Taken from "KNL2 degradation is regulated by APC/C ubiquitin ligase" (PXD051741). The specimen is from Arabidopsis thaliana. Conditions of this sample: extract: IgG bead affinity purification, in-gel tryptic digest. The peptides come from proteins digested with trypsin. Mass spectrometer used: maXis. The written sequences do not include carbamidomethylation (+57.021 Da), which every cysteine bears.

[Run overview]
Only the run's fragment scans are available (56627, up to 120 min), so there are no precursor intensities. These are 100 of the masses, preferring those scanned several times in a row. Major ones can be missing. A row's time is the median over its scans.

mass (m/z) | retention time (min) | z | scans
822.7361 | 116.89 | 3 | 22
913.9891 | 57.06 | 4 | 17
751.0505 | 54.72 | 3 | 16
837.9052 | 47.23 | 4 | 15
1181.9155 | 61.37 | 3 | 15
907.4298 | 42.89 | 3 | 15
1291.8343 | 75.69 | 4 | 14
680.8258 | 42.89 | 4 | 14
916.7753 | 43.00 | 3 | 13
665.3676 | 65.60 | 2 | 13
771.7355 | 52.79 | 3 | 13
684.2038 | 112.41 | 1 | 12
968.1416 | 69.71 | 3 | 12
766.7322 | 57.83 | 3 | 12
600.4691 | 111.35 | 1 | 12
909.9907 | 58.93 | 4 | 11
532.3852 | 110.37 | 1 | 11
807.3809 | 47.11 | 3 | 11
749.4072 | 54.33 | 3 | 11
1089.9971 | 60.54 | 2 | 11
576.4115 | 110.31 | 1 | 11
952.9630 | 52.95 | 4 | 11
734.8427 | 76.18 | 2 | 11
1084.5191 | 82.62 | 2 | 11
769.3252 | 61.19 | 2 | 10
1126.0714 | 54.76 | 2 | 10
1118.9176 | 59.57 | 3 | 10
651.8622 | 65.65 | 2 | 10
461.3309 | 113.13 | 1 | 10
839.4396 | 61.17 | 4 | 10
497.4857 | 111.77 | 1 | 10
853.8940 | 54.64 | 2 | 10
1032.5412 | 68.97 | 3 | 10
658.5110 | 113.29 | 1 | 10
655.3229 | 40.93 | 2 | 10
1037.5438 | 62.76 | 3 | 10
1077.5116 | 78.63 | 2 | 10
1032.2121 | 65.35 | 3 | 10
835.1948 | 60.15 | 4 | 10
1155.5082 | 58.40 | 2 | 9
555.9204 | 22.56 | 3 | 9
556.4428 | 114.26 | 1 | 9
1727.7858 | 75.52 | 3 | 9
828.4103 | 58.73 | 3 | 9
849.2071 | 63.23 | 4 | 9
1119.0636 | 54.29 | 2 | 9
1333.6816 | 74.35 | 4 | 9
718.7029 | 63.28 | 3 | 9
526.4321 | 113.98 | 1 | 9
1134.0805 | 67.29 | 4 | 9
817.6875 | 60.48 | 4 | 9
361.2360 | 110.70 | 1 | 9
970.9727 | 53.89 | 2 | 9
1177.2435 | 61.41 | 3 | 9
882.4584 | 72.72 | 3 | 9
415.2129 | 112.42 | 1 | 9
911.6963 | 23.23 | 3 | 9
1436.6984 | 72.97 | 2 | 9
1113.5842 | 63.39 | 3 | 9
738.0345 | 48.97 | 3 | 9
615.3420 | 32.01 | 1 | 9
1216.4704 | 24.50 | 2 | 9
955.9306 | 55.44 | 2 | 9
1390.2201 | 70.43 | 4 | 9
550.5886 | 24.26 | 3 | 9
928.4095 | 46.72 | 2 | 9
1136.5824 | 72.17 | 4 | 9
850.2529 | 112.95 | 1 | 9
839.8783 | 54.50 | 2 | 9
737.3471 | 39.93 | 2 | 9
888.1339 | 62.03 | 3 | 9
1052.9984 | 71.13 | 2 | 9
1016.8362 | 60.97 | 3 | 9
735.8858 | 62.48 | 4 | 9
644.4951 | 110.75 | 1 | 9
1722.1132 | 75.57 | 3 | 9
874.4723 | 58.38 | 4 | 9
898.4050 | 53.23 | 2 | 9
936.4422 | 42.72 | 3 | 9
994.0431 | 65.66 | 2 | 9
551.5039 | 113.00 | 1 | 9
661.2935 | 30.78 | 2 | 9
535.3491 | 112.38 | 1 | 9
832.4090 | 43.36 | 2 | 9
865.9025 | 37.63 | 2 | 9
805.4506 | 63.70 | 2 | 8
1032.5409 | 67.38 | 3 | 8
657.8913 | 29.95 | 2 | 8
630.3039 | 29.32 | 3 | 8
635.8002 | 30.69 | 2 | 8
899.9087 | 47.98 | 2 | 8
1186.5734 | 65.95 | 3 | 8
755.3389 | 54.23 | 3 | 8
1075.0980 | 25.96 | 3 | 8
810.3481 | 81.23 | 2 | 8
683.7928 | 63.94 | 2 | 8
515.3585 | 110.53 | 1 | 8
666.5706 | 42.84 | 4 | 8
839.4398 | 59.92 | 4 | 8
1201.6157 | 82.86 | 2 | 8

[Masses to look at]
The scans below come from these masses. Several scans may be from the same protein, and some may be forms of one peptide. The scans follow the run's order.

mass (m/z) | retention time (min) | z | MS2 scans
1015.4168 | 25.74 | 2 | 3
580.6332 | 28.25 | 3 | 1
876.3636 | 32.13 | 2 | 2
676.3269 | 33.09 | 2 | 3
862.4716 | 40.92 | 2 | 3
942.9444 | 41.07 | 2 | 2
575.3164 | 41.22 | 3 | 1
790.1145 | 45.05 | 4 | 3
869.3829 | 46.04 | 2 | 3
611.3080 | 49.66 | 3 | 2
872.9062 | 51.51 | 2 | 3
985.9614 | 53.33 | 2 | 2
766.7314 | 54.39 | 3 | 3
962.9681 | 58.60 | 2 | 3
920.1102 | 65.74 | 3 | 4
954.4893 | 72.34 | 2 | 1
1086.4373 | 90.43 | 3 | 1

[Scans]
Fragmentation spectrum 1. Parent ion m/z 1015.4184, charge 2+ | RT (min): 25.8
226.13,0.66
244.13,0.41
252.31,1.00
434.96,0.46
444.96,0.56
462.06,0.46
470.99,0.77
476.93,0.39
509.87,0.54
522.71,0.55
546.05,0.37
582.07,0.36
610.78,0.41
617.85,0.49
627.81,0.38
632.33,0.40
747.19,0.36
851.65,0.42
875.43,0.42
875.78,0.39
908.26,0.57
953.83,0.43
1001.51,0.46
Top hit: KDNDEEM(ox)YGNADEQLDK
Probability: 60%
Source protein: SNW/SKI-interacting protein (SKIP, O80653), if the peptide is right
Identified fragments: b2 244.13, y5 632.33

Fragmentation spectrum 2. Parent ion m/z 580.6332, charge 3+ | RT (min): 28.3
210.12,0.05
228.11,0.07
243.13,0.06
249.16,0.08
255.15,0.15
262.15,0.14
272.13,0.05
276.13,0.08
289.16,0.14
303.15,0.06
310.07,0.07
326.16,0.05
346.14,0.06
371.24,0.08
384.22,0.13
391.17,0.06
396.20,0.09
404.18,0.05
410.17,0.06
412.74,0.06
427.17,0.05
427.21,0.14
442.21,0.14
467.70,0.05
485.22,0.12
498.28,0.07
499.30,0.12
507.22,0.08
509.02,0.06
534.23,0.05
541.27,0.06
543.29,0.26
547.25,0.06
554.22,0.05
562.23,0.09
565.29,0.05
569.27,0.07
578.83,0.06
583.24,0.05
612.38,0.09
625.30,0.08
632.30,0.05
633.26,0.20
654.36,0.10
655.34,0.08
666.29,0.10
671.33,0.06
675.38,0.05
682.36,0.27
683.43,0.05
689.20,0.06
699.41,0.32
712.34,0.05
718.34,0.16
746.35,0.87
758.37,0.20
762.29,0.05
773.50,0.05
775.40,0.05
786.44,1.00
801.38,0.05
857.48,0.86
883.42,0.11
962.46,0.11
Top hit: M(ox)REEALHASSLQVPR
Probability: 99%
Source protein: GTPase LSG1-1 (LSG1-1, Q9SHS8)
Identified fragments: y2-NH3 255.15, y3 371.24, b7^2 442.21, y4 499.30, a4 534.23, b4 562.23, b5-CH4SO 569.27, y5 612.38, b5 633.26, y12^2 654.36, y6 699.41, b6 746.35, y7 786.44, y8 857.48, b7 883.42

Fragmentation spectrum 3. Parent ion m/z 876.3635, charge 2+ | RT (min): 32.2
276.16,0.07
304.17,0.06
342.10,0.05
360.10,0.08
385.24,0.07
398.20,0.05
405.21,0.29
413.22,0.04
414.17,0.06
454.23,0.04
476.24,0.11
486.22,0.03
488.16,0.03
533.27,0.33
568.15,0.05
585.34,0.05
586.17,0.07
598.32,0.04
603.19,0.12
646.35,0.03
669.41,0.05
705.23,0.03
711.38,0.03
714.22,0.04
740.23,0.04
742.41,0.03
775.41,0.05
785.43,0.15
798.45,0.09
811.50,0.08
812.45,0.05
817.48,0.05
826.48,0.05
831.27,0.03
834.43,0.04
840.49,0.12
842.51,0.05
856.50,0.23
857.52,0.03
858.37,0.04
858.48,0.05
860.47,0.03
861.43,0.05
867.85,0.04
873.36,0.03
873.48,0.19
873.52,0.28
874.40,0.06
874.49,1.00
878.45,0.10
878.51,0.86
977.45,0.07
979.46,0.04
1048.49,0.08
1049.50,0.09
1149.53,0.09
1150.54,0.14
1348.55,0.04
Top hit: DDENETADDTLGAETR
Probability: 99%
Source protein: GTPase LSG1-1 (LSG1-1, Q9SHS8)
Identified fragments: y2 276.16, b3-H2O 342.10, b3 360.10, y3 405.21, y4 476.24, internal DENE 488.16, y5 533.27, b5-NH3 586.17, b5 603.19, y6 646.35, p-NH3^2 867.85, y9 977.45, y10 1048.49, y10 isotope 1049.50, y11 1149.53

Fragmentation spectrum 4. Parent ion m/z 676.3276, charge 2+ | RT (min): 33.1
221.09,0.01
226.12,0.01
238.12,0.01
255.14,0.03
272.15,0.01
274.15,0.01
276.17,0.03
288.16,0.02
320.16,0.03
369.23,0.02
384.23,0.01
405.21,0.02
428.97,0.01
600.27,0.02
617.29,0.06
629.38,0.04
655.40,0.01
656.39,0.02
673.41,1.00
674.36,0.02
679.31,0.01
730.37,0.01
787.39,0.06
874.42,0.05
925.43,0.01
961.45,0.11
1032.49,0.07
Top hit: GYVASSGLPDETR
Probability: 99%
Source protein: GTPase LSG1-1 (LSG1-1, Q9SHS8)
Identified fragments: b2 221.09, y2 276.17, b3 320.16, y3 405.21, y5-NH3 600.27, y5 617.29, y6 730.37, y7 787.39, y8 874.42, y9 961.45, y10 1032.49

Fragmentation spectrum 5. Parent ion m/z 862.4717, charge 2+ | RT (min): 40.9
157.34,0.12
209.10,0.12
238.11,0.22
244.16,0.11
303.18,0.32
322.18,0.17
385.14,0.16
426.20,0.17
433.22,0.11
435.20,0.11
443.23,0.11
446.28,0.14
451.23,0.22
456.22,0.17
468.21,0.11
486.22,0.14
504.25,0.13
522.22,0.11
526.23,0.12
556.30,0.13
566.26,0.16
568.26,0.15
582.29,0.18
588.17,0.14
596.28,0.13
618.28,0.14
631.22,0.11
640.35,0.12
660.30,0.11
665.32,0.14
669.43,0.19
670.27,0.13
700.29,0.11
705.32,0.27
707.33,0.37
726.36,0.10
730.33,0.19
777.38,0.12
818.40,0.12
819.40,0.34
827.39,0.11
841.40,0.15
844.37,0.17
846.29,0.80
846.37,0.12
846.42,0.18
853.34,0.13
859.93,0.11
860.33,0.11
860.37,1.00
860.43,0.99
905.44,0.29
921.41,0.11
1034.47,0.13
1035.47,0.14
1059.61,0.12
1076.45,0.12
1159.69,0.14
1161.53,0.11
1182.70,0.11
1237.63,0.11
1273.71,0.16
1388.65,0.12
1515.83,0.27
Top hit: HAIEDVYNISLPKPK
Probability: 99%
Source protein: GTPase LSG1-1 (LSG1-1, Q9SHS8)
Identified fragments: b2 209.10, y2 244.16, b3 322.18, b4-H2O 433.22, b4 451.23, b5 566.26, b6 665.32, y6 669.43, y9 1059.61, b11-H2O 1237.63, y11 1273.71, y13 1515.83

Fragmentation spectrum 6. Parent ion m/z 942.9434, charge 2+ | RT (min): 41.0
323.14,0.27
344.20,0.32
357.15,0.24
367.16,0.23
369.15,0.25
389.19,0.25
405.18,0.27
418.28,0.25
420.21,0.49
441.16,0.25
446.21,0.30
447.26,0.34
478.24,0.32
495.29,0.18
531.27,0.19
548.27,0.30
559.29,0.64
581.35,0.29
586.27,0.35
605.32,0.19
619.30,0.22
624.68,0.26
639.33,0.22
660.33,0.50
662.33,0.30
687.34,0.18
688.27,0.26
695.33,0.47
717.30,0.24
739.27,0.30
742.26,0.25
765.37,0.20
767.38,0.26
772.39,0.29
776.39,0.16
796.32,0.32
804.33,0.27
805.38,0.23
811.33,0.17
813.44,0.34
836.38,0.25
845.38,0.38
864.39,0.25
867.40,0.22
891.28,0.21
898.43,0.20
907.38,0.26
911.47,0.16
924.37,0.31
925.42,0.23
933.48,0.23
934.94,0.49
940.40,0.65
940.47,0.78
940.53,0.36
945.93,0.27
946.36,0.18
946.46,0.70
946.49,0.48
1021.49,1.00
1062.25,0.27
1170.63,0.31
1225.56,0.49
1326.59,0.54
Top hit: M(ox)LQGLTGM(ox)PSAAFQGESK
Probability: 90%
Source protein: Uncharacterized protein (AXX17_At4g03010, A0A178V0R0)
Identified fragments: b3 389.19, y4 420.21, b4 446.21, b5-CH4SO 495.29, y5 548.27, b5 559.29, b6 660.33, y6 695.33, b8 864.39, y10 1021.49, y12 1225.56, y13 1326.59

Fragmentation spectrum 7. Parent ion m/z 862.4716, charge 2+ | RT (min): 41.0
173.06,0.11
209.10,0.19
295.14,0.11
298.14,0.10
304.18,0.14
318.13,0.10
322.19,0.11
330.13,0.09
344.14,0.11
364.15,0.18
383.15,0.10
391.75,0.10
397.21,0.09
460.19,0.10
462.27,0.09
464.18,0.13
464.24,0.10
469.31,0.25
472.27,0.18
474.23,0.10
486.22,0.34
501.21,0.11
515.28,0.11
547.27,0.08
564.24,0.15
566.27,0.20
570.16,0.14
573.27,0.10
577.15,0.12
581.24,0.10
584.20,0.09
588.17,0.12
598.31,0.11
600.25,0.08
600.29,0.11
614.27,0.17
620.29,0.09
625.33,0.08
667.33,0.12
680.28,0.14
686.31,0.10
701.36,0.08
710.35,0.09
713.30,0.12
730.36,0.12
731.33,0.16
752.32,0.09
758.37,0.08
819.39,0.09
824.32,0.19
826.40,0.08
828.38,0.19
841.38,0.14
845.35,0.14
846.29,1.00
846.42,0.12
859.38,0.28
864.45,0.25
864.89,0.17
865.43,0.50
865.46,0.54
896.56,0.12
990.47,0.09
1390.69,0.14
Top hit: HAIEDVYNISLPKPK
Probability: 90%
Source protein: GTPase LSG1-1 (LSG1-1, Q9SHS8)
Identified fragments: b2 209.10, b3-H2O 304.18, b3 322.19, y4 469.31, b7 828.38, y8 896.56

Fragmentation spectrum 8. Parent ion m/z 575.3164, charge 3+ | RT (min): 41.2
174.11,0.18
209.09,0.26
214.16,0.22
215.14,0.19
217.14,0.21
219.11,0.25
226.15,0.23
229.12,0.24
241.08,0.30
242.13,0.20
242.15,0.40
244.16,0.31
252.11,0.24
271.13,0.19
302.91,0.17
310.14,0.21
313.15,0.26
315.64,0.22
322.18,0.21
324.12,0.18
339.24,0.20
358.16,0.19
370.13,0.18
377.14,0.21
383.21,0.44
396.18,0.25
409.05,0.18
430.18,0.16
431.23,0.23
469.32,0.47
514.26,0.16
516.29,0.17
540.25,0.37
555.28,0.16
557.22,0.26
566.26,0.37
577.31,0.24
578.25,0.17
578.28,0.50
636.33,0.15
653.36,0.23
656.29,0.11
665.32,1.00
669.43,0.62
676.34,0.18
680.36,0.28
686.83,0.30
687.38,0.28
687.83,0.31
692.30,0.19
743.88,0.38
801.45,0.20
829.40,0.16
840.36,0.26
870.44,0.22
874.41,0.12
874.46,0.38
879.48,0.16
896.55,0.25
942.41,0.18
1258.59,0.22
Same neutral mass as scan 7, at another charge and at about the same time. Shared peaks include that scan's b3, y4 and y8.
Top hit: HAIEDVYNISLPKPK
Probability: 99%
Source protein: GTPase LSG1-1 (LSG1-1, Q9SHS8)
Identified fragments: y2-H2O 226.15, y2 244.16, b3 322.18, internal IED 358.16, y4 469.32, b5 566.26, b6 665.32, y6 669.43, y8 896.55, b8 942.41

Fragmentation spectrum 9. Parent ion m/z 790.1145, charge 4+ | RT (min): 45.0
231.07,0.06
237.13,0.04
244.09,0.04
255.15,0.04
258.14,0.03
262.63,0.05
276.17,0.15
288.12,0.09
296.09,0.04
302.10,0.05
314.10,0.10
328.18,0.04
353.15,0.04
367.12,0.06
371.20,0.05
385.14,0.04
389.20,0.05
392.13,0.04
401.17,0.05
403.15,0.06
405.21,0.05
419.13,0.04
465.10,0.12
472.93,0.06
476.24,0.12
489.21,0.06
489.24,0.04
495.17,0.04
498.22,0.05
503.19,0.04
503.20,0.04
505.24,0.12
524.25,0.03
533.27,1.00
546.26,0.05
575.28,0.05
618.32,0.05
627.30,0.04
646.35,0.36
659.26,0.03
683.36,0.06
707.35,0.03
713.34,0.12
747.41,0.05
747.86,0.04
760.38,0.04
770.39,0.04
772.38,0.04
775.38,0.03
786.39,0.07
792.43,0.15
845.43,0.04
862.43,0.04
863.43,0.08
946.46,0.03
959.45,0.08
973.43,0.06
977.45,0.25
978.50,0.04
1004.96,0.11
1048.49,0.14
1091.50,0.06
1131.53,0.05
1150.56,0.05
Compared with scan 3, this peptide measures about 1405.72 Da heavier. Recurring here: that scan's y2, y3, y4, y5, y6, y9 and y10.
Top hit: LPHFAM(ox)PPEITRDDENETADDTLGAETR
Probability: 98%
Source protein: GTPase LSG1-1 (LSG1-1, Q9SHS8)
Identified fragments: internal EN 244.09, y2 276.17, internal ADD 302.10, internal TADD 403.15, y3 405.21, y4 476.24, y5 533.27, b14^3 546.26, b16^3 627.30, y6 646.35, b6 713.34, y7 747.41, y8 862.43, y9-H2O 959.45, y9 977.45, b17^2 1004.96, y10 1048.49, y11-H2O 1131.53

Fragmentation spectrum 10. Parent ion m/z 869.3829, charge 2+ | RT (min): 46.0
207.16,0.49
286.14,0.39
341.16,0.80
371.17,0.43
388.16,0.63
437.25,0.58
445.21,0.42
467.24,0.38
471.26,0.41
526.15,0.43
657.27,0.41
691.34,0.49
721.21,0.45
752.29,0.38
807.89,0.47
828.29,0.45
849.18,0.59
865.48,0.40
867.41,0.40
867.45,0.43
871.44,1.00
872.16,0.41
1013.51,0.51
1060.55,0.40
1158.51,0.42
Top hit: none found

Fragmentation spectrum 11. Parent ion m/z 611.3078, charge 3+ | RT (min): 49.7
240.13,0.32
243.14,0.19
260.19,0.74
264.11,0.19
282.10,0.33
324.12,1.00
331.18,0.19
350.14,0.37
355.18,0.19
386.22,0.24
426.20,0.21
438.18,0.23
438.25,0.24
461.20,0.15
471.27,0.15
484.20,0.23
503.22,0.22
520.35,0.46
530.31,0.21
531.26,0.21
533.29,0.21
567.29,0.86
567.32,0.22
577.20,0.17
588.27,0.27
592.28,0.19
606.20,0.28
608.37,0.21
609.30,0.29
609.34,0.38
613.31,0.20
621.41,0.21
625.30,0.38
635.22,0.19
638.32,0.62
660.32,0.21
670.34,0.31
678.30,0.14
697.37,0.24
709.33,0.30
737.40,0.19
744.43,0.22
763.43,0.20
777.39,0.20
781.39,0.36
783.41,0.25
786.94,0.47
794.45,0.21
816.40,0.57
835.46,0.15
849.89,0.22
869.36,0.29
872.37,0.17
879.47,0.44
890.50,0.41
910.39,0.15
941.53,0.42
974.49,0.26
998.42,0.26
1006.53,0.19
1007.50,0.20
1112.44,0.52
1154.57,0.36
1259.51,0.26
Top hit: no reliable match

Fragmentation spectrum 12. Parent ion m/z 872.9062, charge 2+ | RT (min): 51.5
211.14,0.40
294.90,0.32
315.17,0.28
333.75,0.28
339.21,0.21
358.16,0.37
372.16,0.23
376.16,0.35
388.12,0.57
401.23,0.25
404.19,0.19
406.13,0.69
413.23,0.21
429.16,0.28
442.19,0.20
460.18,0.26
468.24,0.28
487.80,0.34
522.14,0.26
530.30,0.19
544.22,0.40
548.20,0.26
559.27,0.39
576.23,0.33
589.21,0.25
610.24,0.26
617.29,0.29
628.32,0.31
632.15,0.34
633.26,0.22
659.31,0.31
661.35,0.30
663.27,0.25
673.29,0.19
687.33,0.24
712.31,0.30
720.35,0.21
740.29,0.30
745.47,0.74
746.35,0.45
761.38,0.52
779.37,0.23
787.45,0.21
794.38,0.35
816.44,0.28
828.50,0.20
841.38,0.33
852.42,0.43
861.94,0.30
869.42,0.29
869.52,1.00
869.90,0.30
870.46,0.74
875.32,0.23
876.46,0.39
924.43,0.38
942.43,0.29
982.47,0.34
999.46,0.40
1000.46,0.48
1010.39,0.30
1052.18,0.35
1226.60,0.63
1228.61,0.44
Top hit: (ac)-M(ox)ESLGGIGFSNTSSATK
Probability: 90%
Source protein: INO80 complex subunit B-like conserved region domain-containing protein (AN1_LOCUS4795, A0A654EJ13)
Identified fragments: b3-H2O 388.12, b3 406.13, b5 576.23, b6 633.26, y14-H2O^2 661.35, b7 746.35, y9-H2O 924.43, y10 999.46, y10 isotope 1000.46, y13 1226.60

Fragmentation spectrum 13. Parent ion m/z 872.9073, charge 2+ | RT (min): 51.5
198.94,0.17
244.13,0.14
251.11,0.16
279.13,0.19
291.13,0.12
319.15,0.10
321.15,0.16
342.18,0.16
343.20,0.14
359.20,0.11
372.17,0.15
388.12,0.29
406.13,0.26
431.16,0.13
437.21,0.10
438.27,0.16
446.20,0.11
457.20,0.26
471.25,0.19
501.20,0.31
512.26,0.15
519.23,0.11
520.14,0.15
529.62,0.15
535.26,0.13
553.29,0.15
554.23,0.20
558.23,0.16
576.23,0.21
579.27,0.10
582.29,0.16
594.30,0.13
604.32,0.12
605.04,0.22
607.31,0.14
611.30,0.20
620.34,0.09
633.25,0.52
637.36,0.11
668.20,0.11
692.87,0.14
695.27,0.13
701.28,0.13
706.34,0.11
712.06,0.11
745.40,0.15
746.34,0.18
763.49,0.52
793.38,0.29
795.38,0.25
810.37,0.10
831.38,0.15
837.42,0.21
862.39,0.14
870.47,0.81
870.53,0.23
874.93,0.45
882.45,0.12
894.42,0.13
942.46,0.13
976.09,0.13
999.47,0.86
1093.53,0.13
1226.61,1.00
Same precursor as scan 12 and at about the same time. Shared peaks include scan 12's b3, b5, b6, b7, y10 and y13.
Top hit: (ac)-M(ox)ESLGGIGFSNTSSATK
Probability: 99%
Source protein: INO80 complex subunit B-like conserved region domain-containing protein (AN1_LOCUS4795, A0A654EJ13)
Identified fragments: b3-H2O 388.12, b3 406.13, b4-H2O 501.20, b5-H2O 558.23, b5 576.23, y6 594.30, b6 633.25, b7 746.34, y8 795.38, y9 942.46, y10 999.47, y13 1226.61

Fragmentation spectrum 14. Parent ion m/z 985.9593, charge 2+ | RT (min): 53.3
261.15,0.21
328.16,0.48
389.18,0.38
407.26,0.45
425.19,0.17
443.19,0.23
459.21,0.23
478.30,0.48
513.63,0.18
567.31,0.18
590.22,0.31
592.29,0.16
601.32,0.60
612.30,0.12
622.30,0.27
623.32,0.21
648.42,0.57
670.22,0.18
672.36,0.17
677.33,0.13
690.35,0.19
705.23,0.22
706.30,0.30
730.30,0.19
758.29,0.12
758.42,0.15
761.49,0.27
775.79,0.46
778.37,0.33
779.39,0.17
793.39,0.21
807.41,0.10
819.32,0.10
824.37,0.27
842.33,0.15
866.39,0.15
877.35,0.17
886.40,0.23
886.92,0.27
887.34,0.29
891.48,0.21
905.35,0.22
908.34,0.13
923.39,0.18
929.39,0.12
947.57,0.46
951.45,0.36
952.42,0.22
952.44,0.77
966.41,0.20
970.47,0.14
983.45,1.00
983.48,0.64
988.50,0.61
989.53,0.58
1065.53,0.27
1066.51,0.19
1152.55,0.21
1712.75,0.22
Top hit: AQQDM(ox)GETM(ox)GELGLAFIK
Probability: 99%
Source protein: Sorting nexin 2A (SNX2A, Q8L5Z7) (or a close relative)
Identified fragments: b3 328.16, y3 407.26, b4 443.19, y4 478.30, b5 590.22, y6 648.42, b7-H2O 758.29, y7 761.49, b8 877.35, y16^2 886.40, y9 947.57

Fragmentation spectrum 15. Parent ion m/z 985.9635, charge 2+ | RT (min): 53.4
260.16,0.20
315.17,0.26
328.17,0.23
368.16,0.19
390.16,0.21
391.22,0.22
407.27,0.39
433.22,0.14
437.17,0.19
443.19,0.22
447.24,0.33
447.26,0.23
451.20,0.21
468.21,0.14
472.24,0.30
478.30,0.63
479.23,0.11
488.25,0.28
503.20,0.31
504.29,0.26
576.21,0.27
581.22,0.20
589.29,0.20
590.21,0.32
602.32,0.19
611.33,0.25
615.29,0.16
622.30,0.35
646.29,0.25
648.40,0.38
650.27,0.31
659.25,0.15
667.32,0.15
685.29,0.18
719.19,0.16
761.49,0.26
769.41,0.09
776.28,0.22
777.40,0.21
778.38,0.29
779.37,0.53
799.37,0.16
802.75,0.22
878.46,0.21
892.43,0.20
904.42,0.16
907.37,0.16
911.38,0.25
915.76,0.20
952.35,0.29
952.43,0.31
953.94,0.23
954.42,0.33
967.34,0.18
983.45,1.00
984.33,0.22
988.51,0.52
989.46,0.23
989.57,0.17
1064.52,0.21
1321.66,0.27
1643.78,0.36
The same precursor as scan 14 and at about the same time. Shared peaks include that scan's b4, b5, y3, y4 and y7.
Top hit: AQQDM(ox)GETM(ox)GELGLAFIK
Probability: 90%
Source protein: Sorting nexin 2A (SNX2A, Q8L5Z7) (or a close relative)
Identified fragments: y3 407.27, b4 443.19, y4 478.30, b5 590.21, y6 648.40, y7 761.49, b7 776.28, y15 1643.78

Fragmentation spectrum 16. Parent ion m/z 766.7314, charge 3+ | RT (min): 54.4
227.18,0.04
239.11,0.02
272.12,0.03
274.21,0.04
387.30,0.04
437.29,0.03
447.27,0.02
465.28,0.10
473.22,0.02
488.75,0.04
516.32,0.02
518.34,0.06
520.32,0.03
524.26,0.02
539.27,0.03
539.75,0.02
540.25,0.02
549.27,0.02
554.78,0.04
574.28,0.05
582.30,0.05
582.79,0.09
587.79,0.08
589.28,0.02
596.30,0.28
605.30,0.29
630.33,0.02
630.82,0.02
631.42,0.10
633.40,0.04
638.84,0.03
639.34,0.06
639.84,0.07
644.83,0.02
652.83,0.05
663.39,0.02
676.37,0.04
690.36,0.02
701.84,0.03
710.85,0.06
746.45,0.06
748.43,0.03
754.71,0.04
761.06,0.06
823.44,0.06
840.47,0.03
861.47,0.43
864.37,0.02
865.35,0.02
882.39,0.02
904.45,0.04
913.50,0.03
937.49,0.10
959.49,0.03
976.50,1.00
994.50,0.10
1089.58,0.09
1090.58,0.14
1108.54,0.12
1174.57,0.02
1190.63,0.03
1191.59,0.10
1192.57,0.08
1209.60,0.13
Top hit: unassigned

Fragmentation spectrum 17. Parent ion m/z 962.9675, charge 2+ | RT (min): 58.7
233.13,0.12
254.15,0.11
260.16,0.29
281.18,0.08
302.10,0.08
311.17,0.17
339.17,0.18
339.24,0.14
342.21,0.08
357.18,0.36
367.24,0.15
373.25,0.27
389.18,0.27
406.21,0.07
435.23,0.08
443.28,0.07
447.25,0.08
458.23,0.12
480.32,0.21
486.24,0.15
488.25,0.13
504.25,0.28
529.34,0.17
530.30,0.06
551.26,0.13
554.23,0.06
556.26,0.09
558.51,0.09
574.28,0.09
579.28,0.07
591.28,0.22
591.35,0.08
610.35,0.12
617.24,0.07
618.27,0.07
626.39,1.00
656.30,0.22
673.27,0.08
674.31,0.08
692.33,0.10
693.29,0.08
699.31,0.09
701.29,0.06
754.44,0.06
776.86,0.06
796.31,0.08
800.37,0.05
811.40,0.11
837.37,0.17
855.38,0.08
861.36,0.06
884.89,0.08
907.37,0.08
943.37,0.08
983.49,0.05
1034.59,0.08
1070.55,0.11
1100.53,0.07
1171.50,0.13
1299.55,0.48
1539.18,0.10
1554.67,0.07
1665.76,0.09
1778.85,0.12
Top hit: unidentified

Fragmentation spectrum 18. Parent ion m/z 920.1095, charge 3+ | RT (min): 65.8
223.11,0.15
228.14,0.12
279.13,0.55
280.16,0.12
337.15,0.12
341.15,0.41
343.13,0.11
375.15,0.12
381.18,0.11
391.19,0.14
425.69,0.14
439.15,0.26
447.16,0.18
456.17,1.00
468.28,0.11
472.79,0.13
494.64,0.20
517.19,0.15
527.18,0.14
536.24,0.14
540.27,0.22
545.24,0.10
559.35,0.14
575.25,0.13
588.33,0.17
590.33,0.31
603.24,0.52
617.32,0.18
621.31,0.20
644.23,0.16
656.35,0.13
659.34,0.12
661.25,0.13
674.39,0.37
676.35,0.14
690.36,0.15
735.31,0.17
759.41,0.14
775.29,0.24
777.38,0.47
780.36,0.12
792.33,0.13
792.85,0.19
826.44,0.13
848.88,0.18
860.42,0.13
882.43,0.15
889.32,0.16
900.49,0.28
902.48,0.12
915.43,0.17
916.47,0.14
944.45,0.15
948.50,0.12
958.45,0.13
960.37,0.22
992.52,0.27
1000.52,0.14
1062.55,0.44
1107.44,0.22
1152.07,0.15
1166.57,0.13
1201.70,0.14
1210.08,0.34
Top hit: NPEDFGDGGAFPEIHLPQYPLLM(ox)GK
Probability: 85%
Source protein: SNW/SKI-interacting protein (SKIP, O80653)
Identified fragments: b3 341.15, b4-NH3 439.15, b4 456.17, a5 575.25, y10^2 588.33, internal PEIHL 590.33, b5 603.24, y6 674.39, b7 775.29, b15^2 792.33, y14^2 826.44, b16^2 848.88, b9 889.32, y8-NH3 948.50, b10 960.37, y18^2 992.52, y9 1062.55, b11 1107.44, y21^2 1152.07

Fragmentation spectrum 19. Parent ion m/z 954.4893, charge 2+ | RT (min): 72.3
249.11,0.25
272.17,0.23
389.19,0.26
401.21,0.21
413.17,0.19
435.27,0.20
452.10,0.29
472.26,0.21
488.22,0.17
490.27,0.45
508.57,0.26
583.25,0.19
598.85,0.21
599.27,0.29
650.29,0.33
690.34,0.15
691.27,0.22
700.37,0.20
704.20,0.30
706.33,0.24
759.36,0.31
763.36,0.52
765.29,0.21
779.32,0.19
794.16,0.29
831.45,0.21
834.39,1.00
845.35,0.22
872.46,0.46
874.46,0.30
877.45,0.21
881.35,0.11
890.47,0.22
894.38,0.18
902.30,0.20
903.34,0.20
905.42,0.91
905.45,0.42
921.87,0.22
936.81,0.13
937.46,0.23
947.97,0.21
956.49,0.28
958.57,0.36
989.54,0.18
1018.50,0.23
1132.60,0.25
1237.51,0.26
Top hit: ATVFATDAILAALM(ox)CAPR
Probability: 90%
Source protein: Eukaryotic translation initiation factor 3 subunit D (At5g44320, Q9FKV6)
Identified fragments: y2 272.17, b4-H2O 401.21, b5-H2O 472.26, b5 490.27, y5 650.29, b7 706.33, b8-H2O 759.36, y6 763.36, y7 834.39, b9-H2O 872.46, b9 890.47, y8 905.42, y9 1018.50

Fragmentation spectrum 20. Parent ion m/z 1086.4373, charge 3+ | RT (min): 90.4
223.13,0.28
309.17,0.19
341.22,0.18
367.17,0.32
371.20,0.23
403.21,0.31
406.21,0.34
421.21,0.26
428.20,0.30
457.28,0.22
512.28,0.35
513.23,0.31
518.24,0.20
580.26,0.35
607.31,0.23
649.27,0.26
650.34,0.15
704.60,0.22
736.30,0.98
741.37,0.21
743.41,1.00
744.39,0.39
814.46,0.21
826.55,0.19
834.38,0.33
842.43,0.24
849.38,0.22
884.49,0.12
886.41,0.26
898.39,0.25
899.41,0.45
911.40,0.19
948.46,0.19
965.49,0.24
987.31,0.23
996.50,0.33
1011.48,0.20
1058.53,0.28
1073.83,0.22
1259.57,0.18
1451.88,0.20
Top hit: no reliable match

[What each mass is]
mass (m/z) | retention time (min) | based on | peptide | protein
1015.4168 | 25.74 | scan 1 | KDNDEEM(ox)YGNADEQLDK (uncertain) | SKIP, if the peptide is right
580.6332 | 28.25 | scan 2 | M(ox)REEALHASSLQVPR | LSG1-1
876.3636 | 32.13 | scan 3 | DDENETADDTLGAETR | LSG1-1
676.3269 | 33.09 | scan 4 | GYVASSGLPDETR | LSG1-1
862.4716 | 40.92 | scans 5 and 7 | HAIEDVYNISLPKPK | LSG1-1
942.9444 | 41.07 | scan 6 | M(ox)LQGLTGM(ox)PSAAFQGESK | Uncharacterized protein (A0A178V0R0)
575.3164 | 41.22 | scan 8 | HAIEDVYNISLPKPK | LSG1-1
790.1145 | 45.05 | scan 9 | LPHFAM(ox)PPEITRDDENETADDTLGAETR | LSG1-1
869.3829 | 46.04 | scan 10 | no label | -
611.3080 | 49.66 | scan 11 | no label | -
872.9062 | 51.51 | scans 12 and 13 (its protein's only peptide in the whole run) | (ac)-M(ox)ESLGGIGFSNTSSATK | INO80 complex subunit B-like conserved region domain-containing protein (A0A654EJ13) (rests on one peptide)
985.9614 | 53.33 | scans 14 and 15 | AQQDM(ox)GETM(ox)GELGLAFIK | SNX2A (or a close relative)
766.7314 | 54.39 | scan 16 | no label | -
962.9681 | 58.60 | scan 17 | no label | -
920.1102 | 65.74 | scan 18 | NPEDFGDGGAFPEIHLPQYPLLM(ox)GK | SKIP
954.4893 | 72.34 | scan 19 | ATVFATDAILAALM(ox)CAPR | Eukaryotic translation initiation factor 3 subunit D (Q9FKV6)
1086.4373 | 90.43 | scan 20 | no label | -

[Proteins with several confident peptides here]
- Scans 2, 3, 4, 5, 7, 8 and 9: 5 peptides of GTPase LSG1-1 (LSG1-1, Q9SHS8). These scans cover residues 95-109, 399-413, 436-448 and 462-489 of its 537 residues.